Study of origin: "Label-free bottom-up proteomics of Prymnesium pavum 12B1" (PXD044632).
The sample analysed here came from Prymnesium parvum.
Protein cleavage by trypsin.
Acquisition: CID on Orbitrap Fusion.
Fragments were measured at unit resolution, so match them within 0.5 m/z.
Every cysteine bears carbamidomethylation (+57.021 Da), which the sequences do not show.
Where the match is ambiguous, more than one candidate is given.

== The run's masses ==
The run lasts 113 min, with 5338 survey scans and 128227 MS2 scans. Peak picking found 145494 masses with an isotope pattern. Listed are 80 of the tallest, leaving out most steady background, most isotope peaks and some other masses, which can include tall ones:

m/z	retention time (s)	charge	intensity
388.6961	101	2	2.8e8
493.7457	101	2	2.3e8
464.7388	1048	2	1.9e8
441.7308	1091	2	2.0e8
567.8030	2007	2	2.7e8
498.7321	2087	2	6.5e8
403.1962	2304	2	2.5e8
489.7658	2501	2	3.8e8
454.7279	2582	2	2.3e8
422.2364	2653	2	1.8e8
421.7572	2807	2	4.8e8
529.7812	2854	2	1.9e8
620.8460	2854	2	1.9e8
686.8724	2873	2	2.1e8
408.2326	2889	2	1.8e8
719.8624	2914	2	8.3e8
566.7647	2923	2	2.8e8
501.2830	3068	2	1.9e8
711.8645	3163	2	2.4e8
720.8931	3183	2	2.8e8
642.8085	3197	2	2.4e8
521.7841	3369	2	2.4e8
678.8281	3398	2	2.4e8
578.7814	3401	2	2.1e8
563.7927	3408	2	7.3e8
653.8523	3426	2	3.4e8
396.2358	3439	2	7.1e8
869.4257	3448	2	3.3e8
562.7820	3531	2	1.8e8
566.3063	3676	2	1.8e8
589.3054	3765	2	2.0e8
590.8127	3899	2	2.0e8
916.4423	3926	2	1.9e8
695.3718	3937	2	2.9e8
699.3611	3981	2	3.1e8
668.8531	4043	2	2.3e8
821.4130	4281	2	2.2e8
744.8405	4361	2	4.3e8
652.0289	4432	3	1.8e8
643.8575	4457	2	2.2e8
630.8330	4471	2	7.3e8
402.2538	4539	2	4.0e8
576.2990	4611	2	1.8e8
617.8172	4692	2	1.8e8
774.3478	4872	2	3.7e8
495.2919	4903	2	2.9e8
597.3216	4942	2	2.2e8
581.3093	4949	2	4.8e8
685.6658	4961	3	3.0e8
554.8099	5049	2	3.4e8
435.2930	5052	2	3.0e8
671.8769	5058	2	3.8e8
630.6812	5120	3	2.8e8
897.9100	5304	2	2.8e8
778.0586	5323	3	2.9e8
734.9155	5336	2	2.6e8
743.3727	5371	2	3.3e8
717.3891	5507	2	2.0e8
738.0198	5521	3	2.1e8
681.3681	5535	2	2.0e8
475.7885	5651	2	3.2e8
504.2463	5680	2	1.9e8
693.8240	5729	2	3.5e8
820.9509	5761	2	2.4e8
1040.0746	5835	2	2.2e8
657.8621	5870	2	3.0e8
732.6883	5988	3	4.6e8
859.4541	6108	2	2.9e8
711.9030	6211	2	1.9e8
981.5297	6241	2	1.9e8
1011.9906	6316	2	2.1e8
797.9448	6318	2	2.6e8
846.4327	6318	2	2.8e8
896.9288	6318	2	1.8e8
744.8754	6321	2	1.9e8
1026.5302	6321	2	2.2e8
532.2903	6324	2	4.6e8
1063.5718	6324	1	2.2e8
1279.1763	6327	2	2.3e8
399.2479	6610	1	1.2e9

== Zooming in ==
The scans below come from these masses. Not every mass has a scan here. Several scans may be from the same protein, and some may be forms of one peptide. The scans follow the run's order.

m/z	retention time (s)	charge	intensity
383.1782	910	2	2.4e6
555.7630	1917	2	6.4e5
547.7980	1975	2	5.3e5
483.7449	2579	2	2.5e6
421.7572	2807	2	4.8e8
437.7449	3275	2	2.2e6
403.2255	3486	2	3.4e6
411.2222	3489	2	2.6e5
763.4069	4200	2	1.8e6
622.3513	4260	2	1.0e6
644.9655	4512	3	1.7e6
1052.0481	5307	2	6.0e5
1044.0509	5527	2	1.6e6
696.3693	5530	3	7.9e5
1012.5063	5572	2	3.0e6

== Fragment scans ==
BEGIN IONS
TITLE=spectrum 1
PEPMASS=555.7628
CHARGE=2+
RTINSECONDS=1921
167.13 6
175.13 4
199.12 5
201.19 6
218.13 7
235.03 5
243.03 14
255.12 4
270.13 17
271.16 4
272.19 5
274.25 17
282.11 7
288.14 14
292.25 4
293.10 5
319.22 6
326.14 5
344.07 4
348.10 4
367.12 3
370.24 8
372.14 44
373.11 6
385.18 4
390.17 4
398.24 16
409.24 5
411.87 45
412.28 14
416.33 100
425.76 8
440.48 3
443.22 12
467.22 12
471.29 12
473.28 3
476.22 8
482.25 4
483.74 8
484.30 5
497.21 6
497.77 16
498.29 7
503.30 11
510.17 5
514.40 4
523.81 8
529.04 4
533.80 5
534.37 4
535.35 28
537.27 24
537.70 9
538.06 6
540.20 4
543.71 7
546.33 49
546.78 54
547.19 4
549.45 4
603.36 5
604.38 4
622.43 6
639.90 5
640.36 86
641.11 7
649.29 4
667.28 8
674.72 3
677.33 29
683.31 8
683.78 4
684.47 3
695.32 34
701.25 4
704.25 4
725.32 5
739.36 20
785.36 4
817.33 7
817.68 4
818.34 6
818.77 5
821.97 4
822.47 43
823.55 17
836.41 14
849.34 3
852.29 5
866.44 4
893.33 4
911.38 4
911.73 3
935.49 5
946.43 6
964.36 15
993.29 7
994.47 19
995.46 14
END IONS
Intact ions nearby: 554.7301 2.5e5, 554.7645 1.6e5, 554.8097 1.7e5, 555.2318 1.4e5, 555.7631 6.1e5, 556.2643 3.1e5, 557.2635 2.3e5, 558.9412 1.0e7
Proposed peptides:
#1 [-17.0265]-QMEVSHPTAK 99%
From: T-complex protein 1 subunit delta (AB1Y20_014636, A0AB34IE59)
Annotation:
ion	m/z
y2-NH3	201.19
y2	218.13
b2	243.03
y3	319.22
a3	344.07
b3	372.14
b3 iso1	373.11
y4-H2O	398.24
y4	416.33
a4	443.22
b4	471.29
y5-H2O	535.35
b5-H2O	540.20
precursor-H2O²⁺	546.78
y6-H2O	622.43
y6	640.36
a6	667.28
b6-H2O	677.33
b6	695.32
y7	739.36
b8	893.33
b9-H2O	946.43
b9	964.36

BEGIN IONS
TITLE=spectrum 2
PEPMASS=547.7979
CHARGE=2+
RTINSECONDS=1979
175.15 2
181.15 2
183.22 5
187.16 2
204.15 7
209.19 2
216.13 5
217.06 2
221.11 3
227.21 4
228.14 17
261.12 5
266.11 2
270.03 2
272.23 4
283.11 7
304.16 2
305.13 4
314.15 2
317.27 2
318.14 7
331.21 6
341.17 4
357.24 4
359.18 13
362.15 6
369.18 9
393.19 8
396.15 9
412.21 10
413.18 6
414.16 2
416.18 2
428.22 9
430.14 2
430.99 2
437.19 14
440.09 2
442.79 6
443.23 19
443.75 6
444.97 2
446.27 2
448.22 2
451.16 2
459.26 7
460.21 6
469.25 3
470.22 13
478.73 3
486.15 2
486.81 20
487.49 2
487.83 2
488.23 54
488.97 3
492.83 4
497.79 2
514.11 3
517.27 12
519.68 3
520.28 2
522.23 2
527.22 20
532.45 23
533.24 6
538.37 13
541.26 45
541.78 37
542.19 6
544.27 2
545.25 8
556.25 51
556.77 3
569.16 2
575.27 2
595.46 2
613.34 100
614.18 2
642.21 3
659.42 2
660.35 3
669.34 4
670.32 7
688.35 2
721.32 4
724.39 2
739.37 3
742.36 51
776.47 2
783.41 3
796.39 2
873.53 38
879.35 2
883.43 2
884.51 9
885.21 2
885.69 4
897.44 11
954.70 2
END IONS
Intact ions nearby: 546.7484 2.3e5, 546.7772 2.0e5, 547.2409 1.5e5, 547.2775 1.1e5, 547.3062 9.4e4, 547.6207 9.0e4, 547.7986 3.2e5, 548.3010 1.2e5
Proposed peptides: no peptide assigned

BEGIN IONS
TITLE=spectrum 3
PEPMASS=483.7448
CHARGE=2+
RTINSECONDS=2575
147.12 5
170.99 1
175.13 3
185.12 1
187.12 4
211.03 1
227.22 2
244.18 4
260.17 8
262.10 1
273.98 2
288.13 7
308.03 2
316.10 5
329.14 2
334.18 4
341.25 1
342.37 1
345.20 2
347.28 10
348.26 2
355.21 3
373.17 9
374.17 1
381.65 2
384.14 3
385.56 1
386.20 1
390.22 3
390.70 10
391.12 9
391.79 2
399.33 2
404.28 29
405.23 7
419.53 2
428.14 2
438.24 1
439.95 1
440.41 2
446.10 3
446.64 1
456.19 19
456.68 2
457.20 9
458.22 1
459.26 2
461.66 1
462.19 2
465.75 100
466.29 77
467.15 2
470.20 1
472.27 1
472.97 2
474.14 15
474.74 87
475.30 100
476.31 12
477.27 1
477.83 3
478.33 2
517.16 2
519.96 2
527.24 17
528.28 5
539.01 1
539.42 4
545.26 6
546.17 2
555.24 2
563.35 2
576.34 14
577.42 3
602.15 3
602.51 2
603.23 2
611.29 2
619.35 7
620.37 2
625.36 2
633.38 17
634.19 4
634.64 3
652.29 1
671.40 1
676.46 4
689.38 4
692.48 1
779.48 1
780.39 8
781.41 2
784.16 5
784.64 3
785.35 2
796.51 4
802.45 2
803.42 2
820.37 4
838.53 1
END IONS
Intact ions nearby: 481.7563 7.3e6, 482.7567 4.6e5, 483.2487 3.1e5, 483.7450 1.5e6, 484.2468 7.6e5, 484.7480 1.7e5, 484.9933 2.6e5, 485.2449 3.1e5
Proposed peptides:
#1 EGFGTAGSLK 99%
From: Nucleotidyl transferase domain-containing protein (AB1Y20_008607, A0AB34ITQ4)
Annotation:
ion	m/z
y1	147.12
b2	187.12
y2	260.17
b3-H2O	316.10
b3	334.18
y3	347.28
b4-H2O	373.17
b4-H2O iso1	374.17
y8²⁺	390.70
b4	391.12
y4	404.28
y4 iso1	405.23
b5-H2O	474.14
precursor-H2O²⁺	474.74
y5	475.30
y5 iso1	476.31
b6-H2O	545.26
b6-H2O iso1	546.17
y6	576.34
y6 iso1	577.42
y7	633.38
y7 iso1	634.19
b8-H2O	689.38
y8	780.39
y8 iso1	781.41
b9	820.37

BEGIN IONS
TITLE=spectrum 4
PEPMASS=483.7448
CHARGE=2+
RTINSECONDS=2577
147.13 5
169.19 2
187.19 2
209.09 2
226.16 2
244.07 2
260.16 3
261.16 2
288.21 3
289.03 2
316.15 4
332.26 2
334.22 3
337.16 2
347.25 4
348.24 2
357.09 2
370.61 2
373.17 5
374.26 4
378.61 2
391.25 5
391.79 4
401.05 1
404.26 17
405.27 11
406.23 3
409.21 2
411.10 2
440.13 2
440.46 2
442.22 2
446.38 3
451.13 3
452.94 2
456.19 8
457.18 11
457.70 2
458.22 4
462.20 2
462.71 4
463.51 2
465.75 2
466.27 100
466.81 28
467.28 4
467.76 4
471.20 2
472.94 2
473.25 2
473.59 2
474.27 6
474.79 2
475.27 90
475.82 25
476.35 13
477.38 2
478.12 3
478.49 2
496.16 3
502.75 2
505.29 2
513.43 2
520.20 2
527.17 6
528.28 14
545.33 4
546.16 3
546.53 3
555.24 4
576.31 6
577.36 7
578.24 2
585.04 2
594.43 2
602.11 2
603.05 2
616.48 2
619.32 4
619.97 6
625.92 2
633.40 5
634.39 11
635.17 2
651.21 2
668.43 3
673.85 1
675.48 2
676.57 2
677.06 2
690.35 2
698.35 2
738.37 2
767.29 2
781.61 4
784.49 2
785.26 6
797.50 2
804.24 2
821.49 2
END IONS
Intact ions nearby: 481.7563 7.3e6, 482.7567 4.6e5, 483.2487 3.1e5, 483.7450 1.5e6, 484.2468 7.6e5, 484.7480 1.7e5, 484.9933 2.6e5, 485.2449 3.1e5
The same precursor as scan 3 and at about the same time. Recurring here: that scan's b4, y1, y2, y3, y4, y5, y6 and y7.
Proposed peptides:
#1 EGFGTAGSLK 99%
From: Nucleotidyl transferase domain-containing protein (AB1Y20_008607, A0AB34ITQ4)
Annotation:
ion	m/z
y1	147.13
b2	187.19
y2	260.16
b3-H2O	316.15
b3	334.22
y3	347.25
b4-H2O	373.17
b4	391.25
y4	404.26
b5-H2O	474.27
y5	475.27
b6-H2O	545.33
y6	576.31
y7	633.40

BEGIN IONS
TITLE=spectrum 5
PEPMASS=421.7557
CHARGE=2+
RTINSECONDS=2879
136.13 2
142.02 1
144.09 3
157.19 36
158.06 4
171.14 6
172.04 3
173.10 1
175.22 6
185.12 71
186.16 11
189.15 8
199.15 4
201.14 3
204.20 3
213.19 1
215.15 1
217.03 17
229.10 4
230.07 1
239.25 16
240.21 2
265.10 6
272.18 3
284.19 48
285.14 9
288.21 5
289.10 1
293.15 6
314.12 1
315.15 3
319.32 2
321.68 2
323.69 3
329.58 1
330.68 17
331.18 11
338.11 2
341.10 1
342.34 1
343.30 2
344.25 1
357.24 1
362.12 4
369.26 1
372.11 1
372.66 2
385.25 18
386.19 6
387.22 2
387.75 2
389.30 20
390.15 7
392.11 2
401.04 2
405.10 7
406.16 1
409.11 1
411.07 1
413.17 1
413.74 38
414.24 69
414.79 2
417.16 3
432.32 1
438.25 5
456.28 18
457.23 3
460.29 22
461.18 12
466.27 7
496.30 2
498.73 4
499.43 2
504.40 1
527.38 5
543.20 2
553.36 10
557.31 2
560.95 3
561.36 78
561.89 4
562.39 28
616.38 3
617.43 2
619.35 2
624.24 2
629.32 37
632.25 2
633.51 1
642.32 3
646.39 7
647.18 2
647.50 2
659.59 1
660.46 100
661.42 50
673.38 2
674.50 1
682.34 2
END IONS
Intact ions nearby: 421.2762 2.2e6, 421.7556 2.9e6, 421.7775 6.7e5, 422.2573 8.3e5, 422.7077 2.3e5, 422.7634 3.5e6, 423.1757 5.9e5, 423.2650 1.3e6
Proposed peptides: unassigned

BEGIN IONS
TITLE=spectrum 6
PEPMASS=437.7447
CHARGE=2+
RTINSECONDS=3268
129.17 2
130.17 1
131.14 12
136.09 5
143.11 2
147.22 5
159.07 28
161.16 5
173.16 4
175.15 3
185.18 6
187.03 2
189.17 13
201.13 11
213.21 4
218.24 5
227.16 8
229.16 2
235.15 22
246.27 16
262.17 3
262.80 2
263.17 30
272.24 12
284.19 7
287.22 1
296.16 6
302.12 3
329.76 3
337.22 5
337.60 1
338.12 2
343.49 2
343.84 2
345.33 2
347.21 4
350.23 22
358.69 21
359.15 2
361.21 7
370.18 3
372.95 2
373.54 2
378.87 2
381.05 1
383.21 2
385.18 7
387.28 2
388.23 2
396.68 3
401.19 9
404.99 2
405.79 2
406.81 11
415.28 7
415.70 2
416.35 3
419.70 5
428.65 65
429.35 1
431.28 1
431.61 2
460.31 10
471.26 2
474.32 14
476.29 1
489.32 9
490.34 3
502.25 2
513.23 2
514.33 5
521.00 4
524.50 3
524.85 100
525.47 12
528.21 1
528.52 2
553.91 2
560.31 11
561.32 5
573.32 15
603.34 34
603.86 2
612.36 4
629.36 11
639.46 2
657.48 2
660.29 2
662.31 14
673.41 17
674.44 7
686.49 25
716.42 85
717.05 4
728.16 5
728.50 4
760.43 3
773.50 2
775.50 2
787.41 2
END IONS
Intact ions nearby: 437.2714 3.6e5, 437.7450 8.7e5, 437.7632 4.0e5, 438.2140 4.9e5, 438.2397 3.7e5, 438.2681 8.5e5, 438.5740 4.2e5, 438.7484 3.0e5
Proposed peptides:
#1 SALELDVK 99%
From: Nucleotidyl transferase domain-containing protein (AB1Y20_008607, A0AB34ITQ4)
Annotation:
ion	m/z
y1-H2O	129.17
a2	131.14
y1	147.22
b2	159.07
y2	246.27
b3	272.24
y6²⁺	358.69
y3	361.21
b4	401.19
precursor-H2O²⁺	428.65
y4	474.32
b5	514.33
y5	603.34
b6	629.36
y6	716.42
b7	728.50
y7	787.41

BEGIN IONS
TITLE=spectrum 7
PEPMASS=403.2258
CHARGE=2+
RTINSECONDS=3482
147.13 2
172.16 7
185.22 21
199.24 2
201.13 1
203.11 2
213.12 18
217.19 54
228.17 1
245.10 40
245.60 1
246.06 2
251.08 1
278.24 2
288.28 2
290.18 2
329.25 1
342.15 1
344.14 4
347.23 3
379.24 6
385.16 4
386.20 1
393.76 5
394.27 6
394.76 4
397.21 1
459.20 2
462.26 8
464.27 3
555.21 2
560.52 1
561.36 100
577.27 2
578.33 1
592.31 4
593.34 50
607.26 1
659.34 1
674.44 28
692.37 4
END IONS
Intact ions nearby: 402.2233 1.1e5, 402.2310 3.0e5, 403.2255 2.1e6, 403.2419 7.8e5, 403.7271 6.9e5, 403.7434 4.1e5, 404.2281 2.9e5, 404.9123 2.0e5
Proposed peptides:
#1 MLVDLSK 99%
From: T-complex protein 1 subunit delta (AB1Y20_014636, A0AB34IE59)
Annotation:
ion	m/z
a2	217.19
b2	245.10
b3	344.14
y3	347.23
precursor-H2O²⁺	394.27
y4	462.26
y5	561.36
y6	674.44

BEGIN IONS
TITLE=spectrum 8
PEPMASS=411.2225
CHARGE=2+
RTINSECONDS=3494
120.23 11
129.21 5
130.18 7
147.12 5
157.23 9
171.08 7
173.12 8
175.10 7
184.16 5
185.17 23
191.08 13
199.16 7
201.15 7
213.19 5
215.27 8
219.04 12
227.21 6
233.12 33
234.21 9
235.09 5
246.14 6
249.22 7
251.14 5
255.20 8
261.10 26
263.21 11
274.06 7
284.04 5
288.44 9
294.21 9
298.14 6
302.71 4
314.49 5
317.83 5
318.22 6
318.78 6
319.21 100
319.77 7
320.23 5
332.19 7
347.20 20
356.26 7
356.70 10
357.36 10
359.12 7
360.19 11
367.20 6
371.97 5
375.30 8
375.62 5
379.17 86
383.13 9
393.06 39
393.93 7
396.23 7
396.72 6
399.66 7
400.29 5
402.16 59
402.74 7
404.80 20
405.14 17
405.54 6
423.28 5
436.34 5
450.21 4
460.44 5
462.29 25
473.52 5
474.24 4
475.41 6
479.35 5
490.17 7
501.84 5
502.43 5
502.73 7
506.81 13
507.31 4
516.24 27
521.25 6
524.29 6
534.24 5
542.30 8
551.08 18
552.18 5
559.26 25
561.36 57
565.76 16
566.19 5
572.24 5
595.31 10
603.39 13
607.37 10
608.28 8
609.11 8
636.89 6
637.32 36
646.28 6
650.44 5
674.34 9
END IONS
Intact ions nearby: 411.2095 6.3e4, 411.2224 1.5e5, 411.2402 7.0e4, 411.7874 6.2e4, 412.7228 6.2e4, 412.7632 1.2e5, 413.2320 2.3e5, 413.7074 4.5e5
Against scan 7, this peptide measures about 15.99 Da heavier. The peaks in common include that scan's y3, y4, y5 and y6. Moved by the same mass: scan 7's b2 to 261.10, b3 to 360.19.
Proposed peptides:
#1 M[+15.9949]LVDLSK 99%
From: T-complex protein 1 subunit delta (AB1Y20_014636, A0AB34IE59)
Annotation:
ion	m/z
y1	147.12
a2	233.12
b2	261.10
a3	332.19
y3	347.20
b3	360.19
precursor-H2O²⁺	402.16
y4	462.29
y5	561.36
y6	674.34

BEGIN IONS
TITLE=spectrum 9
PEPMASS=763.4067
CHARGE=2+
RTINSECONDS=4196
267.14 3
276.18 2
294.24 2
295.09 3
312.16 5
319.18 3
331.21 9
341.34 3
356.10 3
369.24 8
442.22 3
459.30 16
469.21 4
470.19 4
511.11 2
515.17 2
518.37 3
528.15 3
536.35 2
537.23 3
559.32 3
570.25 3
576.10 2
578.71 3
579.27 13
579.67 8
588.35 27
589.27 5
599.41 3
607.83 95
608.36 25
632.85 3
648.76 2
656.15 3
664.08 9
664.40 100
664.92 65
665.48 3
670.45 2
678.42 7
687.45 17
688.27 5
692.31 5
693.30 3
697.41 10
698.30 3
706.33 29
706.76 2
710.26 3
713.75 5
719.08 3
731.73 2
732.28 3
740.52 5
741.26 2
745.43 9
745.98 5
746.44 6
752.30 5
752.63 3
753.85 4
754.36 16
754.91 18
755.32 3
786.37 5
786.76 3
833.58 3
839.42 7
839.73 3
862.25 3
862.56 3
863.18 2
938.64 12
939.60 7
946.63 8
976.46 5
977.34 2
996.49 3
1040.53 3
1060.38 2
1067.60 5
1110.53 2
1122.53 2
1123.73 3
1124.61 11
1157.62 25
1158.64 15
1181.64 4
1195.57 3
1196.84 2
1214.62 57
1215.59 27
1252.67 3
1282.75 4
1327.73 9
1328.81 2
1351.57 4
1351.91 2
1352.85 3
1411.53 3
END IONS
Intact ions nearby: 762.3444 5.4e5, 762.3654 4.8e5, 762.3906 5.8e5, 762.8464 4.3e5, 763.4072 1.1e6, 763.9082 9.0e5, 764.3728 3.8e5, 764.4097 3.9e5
Proposed peptides:
#1 VVIGPNCVVEQGVR 99%
From: Nucleotidyl transferase domain-containing protein (AB1Y20_008607, A0AB34ITQ4)
Annotation:
ion	m/z
b3-H2O	294.24
y3	331.21
a4	341.34
b4	369.24
y4	459.30
y10²⁺	579.27
y5	588.35
y5 iso1	589.27
y11²⁺	607.83
y12²⁺	664.40
y6-NH3	670.45
y6	687.45
y6 iso1	688.27
b7	740.52
precursor-H2O²⁺	754.36
b8	839.42
b9	938.64
b9 iso1	939.60
y8	946.63
b10	1067.60
y10	1157.62
y10 iso1	1158.64
b11	1195.57
y11	1214.62
y11 iso1	1215.59
b12	1252.67
y12	1327.73
y12 iso1	1328.81

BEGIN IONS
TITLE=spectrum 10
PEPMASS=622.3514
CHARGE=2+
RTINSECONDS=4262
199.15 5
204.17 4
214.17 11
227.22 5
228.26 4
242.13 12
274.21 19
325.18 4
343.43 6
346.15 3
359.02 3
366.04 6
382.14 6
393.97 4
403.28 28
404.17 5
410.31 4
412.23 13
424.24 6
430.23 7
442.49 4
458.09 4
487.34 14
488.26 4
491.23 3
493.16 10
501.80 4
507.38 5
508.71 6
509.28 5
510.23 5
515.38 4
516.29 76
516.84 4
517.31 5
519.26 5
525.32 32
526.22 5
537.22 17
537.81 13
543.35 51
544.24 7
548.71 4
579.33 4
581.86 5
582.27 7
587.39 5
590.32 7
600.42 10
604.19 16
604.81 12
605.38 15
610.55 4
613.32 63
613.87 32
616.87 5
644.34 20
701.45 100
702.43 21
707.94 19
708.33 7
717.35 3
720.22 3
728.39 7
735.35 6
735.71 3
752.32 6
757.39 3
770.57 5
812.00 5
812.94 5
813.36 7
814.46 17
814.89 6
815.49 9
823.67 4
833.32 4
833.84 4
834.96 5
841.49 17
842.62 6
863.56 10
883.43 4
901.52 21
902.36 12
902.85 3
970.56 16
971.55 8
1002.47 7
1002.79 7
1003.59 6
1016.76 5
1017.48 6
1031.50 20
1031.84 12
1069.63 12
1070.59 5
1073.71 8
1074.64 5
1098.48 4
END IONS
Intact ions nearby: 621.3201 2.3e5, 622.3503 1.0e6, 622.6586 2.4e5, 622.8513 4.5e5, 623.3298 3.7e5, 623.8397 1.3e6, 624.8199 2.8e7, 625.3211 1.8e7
Proposed peptides: not identified

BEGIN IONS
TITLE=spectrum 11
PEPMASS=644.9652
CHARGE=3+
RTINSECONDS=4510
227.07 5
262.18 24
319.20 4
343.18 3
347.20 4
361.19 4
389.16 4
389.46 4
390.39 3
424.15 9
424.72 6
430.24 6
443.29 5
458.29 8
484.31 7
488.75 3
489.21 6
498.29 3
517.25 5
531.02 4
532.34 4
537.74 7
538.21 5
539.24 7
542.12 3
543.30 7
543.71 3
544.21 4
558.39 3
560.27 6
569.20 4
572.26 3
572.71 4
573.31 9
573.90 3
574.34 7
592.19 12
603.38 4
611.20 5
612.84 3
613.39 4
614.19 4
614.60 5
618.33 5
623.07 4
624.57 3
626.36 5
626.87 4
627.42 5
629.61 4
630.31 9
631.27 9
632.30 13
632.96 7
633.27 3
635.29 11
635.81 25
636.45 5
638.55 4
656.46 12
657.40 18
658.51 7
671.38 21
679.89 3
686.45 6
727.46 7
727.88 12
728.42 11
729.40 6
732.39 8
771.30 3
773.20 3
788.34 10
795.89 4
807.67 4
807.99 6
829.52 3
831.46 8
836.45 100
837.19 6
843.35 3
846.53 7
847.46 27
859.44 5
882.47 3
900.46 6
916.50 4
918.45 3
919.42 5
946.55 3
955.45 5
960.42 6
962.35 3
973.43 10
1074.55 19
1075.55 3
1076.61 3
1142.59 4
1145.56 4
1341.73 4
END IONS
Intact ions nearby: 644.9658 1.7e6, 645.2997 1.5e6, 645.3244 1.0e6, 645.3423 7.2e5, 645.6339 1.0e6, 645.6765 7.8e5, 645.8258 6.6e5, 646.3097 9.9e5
Proposed peptides:
#1 TCGCLPVANIDTFHAEK 99%
From: T-complex protein 1 subunit delta (AB1Y20_014636, A0AB34IE59)
Annotation:
ion	m/z
b2	262.18
b3	319.20
y3	347.20
y7²⁺	424.15
b8²⁺	430.24
y4	484.31
y9²⁺	537.74
y10²⁺	573.31
b5	592.19
y5	631.27
y12²⁺ or b6-H2O	671.38
y13²⁺	727.88
y6	732.39
b7	788.34
y14²⁺	807.99
y15²⁺	836.45
y7	847.46
b8	859.44
y16²⁺	916.50
b9-H2O	955.45
y8	960.42
b9	973.43
y9	1074.55
y9 iso1	1075.55
y10	1145.56
y12	1341.73

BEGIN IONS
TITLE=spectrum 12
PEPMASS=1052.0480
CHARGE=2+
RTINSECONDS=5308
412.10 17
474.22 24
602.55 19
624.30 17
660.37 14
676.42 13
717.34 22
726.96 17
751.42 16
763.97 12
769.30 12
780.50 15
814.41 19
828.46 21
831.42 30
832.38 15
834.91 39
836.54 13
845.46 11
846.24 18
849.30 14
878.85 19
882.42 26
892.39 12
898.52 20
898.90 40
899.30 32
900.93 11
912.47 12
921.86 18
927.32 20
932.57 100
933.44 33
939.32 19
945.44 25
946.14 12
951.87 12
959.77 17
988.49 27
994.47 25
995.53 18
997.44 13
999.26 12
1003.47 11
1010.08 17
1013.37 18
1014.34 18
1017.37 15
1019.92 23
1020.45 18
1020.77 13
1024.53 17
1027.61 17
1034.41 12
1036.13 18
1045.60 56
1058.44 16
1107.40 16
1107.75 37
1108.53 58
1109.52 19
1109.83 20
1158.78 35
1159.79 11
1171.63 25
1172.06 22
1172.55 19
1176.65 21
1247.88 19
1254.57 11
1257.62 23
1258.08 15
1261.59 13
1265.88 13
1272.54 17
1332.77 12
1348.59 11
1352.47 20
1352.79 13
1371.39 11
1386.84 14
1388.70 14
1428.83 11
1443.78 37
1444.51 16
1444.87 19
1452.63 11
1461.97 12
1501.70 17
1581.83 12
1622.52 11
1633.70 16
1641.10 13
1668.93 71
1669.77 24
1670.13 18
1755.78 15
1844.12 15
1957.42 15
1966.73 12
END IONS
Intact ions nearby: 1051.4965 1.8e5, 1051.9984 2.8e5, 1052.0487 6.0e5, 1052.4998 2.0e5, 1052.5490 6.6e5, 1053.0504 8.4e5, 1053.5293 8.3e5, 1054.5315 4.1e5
Proposed peptides:
#1 M[+15.9949]ISSPQGEVIITNDGATILK 99%
From: T-complex protein 1 subunit delta (AB1Y20_014636, A0AB34IE59)
Annotation:
ion	m/z
y4	474.22
b6	660.37
b7 or y7	717.34
y8-NH3	814.41
b8-H2O	828.46
y8	831.42
y8 iso1	832.38
y16²⁺	834.91
b8	846.24
y9	932.57
y9 iso1	933.44
b9	945.44
y10-H2O	1027.61
y10	1045.60
b10	1058.44
y11	1158.78
y11 iso1	1159.79
b11	1171.63
b12-H2O	1254.57
y12	1257.62
y13	1386.84
y14	1443.78
b14	1501.70
y16	1668.93
y16 iso1	1669.77

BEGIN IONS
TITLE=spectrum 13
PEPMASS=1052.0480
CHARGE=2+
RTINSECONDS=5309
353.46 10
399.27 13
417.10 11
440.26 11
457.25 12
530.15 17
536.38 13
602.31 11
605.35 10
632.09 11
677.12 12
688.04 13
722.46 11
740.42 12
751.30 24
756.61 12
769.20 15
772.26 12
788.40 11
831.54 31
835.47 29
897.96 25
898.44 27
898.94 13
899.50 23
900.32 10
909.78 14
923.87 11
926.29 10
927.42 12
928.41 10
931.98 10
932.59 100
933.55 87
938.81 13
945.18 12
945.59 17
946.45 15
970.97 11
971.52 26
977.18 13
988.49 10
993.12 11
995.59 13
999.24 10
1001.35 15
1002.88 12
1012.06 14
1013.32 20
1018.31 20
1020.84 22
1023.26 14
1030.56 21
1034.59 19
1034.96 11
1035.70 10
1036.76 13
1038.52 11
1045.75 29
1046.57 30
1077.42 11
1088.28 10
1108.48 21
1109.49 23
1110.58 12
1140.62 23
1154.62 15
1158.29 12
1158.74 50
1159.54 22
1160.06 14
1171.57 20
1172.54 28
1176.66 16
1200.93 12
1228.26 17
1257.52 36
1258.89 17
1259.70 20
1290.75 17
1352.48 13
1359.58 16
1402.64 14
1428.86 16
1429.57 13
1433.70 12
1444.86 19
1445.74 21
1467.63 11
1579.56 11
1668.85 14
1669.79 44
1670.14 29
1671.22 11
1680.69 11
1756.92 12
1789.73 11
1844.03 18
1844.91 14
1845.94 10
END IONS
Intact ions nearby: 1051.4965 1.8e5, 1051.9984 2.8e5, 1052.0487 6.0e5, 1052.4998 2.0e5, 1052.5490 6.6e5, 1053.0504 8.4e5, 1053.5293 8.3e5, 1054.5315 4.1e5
The same precursor as scan 12 and at about the same time. The peaks in common include that scan's b9, b11, y8, y9, y10, y11, y12 and y16.
Proposed peptides:
#1 M[+15.9949]ISSPQGEVIITNDGATILK 90%
From: T-complex protein 1 subunit delta (AB1Y20_014636, A0AB34IE59)
Annotation:
ion	m/z
y6	602.31
y14²⁺	722.46
y8	831.54
b9-H2O	927.42
y9	932.59
b9	945.59
y10	1045.75
b11-NH3	1154.62
y11	1158.74
y11 iso1	1159.54
b11	1171.57
y12	1257.52
y16	1668.85
b18	1844.03
b18 iso1	1844.91

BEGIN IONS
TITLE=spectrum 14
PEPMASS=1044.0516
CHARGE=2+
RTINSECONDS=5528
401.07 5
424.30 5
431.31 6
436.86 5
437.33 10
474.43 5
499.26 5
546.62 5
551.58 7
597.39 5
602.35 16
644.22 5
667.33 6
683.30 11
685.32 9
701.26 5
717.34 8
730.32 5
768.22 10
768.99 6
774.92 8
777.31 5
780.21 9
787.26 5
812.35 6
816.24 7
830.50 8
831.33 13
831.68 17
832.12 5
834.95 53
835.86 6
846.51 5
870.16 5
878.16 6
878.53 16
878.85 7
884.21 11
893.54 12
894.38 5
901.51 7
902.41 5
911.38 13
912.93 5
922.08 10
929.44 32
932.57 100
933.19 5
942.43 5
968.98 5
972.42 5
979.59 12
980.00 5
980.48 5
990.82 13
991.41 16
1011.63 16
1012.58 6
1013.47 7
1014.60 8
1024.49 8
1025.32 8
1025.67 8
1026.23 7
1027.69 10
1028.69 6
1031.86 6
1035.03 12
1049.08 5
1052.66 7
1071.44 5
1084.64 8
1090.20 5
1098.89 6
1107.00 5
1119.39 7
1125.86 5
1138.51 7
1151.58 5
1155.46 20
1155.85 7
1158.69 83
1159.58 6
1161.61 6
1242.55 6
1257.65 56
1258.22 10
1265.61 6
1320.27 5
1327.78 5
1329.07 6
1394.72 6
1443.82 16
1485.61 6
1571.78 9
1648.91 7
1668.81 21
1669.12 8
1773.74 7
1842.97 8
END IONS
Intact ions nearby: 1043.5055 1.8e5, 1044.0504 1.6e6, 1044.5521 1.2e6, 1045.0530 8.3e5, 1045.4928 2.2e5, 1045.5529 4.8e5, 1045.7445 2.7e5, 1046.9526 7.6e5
Against scan 12, this peptide measures about 15.99 Da lighter. Recurring here: that scan's y4, y8, y9, y11, y12, y14, y16 and y16²⁺. Shifted by that mass: scan 12's b6 to 644.22, b8 to 830.50, b9 to 929.44, b11 to 1155.46, b14 to 1485.61.
Proposed peptides:
#1 MISSPQGEVIITNDGATILK 99%
From: T-complex protein 1 subunit delta (AB1Y20_014636, A0AB34IE59)
Annotation:
ion	m/z
b4-H2O	401.07
y4	474.43
y6	602.35
b6	644.22
b7-H2O	683.30
b7	701.26
y7	717.34
b8-H2O	812.35
b8	830.50
y8	831.68
y16²⁺	834.95
y17²⁺	878.53
a9	901.51
b9-H2O	911.38
y18²⁺	922.08
b9	929.44
y9	932.57
a10	1014.60
b10-H2O	1024.49
y10-H2O	1027.69
precursor-H2O²⁺	1035.03
b11-NH3	1138.51
b11	1155.46
y11	1158.69
y11 iso1	1159.58
y12	1257.65
y14	1443.82
b14	1485.61
y15	1571.78
y16	1668.81
y18	1842.97

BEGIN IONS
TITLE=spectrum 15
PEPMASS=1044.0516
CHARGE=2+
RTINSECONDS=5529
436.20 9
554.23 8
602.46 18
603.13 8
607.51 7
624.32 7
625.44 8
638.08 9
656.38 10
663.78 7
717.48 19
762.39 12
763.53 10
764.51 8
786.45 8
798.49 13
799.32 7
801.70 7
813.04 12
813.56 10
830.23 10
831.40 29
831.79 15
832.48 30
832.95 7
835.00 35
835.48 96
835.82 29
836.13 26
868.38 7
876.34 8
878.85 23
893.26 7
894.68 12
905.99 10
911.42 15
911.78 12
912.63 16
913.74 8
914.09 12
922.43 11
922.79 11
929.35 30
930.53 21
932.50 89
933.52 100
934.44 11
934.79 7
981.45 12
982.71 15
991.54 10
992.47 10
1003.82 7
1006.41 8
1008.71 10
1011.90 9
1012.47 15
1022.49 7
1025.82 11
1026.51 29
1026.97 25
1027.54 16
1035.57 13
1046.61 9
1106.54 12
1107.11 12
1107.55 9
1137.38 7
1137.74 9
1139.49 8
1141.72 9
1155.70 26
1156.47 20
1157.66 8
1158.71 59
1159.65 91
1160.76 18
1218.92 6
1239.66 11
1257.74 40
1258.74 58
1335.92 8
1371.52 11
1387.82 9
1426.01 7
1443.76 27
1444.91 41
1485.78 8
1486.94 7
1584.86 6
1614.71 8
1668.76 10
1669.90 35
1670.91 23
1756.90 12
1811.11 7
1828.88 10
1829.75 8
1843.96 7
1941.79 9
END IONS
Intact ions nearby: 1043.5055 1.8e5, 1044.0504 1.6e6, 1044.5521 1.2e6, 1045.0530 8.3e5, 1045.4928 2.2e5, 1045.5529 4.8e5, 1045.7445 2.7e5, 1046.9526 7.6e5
The same precursor as scan 14 and at about the same time. The peaks in common include scan 14's y7, y8, y9, y11, y12, y14, y16 and y16²⁺.
Proposed peptides:
#1 MISSPQGEVIITNDGATILK 99%
From: T-complex protein 1 subunit delta (AB1Y20_014636, A0AB34IE59)
Annotation:
ion	m/z
y6	602.46
y7	717.48
y15²⁺	786.45
b8	830.23
y8	831.40
y16²⁺	835.00
b9-H2O	911.42
b9	929.35
b9 iso1	930.53
y9	932.50
b11-H2O	1137.74
y11-NH3	1141.72
b11	1155.70
y11	1158.71
b12-NH3 or y12-H2O	1239.66
y12	1257.74
y14	1443.76
b14	1485.78
b14 iso1	1486.94
y16	1668.76

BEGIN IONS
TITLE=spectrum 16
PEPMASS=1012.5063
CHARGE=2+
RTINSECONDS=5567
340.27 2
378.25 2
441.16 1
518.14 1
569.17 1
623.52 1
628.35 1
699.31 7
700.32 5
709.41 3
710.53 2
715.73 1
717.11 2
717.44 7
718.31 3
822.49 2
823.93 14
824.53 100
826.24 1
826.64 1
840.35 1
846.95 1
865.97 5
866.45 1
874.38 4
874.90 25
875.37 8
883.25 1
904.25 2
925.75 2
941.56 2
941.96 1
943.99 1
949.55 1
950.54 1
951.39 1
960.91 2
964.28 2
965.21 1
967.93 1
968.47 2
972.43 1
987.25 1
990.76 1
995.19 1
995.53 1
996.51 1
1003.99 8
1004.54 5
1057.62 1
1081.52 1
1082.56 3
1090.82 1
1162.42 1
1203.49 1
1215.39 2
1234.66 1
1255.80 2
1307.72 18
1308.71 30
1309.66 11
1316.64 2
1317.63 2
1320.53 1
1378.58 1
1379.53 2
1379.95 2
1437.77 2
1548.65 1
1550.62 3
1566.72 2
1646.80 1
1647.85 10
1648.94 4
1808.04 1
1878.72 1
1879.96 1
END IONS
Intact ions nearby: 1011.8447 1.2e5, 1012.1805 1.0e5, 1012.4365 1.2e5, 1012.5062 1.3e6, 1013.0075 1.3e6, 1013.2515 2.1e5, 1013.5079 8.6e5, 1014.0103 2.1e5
Proposed peptides:
#1 YLTPGGGAPEMQLSYQLAK 99%
From: T-complex protein 1 subunit delta (AB1Y20_014636, A0AB34IE59)
Annotation:
ion	m/z
b8-H2O	699.31
y6	709.41
y6 iso1	710.53
b8	717.44
b8 iso1	718.31
y16²⁺	823.93
y17²⁺	874.90
y11	1307.72

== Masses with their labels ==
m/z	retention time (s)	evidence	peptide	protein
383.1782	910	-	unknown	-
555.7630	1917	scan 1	[-17.0265]-QMEVSHPTAK	T-complex protein 1 subunit delta (A0AB34IE59)
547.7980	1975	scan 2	unknown	-
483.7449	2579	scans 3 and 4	EGFGTAGSLK	Nucleotidyl transferase domain-containing protein (A0AB34ITQ4)
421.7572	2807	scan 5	unknown	-
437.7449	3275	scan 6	SALELDVK	Nucleotidyl transferase domain-containing protein (A0AB34ITQ4)
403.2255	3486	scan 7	MLVDLSK	T-complex protein 1 subunit delta (A0AB34IE59)
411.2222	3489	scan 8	M[+15.9949]LVDLSK	T-complex protein 1 subunit delta (A0AB34IE59)
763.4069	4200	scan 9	VVIGPNCVVEQGVR	Nucleotidyl transferase domain-containing protein (A0AB34ITQ4)
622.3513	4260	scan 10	unknown	-
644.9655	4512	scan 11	TCGCLPVANIDTFHAEK	T-complex protein 1 subunit delta (A0AB34IE59)
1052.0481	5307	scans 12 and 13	M[+15.9949]ISSPQGEVIITNDGATILK	T-complex protein 1 subunit delta (A0AB34IE59)
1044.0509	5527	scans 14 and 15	MISSPQGEVIITNDGATILK	T-complex protein 1 subunit delta (A0AB34IE59)
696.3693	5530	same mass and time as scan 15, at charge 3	MISSPQGEVIITNDGATILK	T-complex protein 1 subunit delta (A0AB34IE59)
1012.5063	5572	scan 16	YLTPGGGAPEMQLSYQLAK	T-complex protein 1 subunit delta (A0AB34IE59)

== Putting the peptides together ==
- Scans 1, 7, 8, 11, 12, 13, 14, 15 and 16: 5 peptides of T-complex protein 1 subunit delta (AB1Y20_014636, A0AB34IE59). These scans cover residues 68-104, 349-365 and 429-447 of its 548 residues.
- Scans 3, 4, 6 and 9: 3 peptides of Nucleotidyl transferase domain-containing protein (AB1Y20_008607, A0AB34ITQ4). These scans cover residues 69-76, 84-93 and 278-291 of its 365 residues.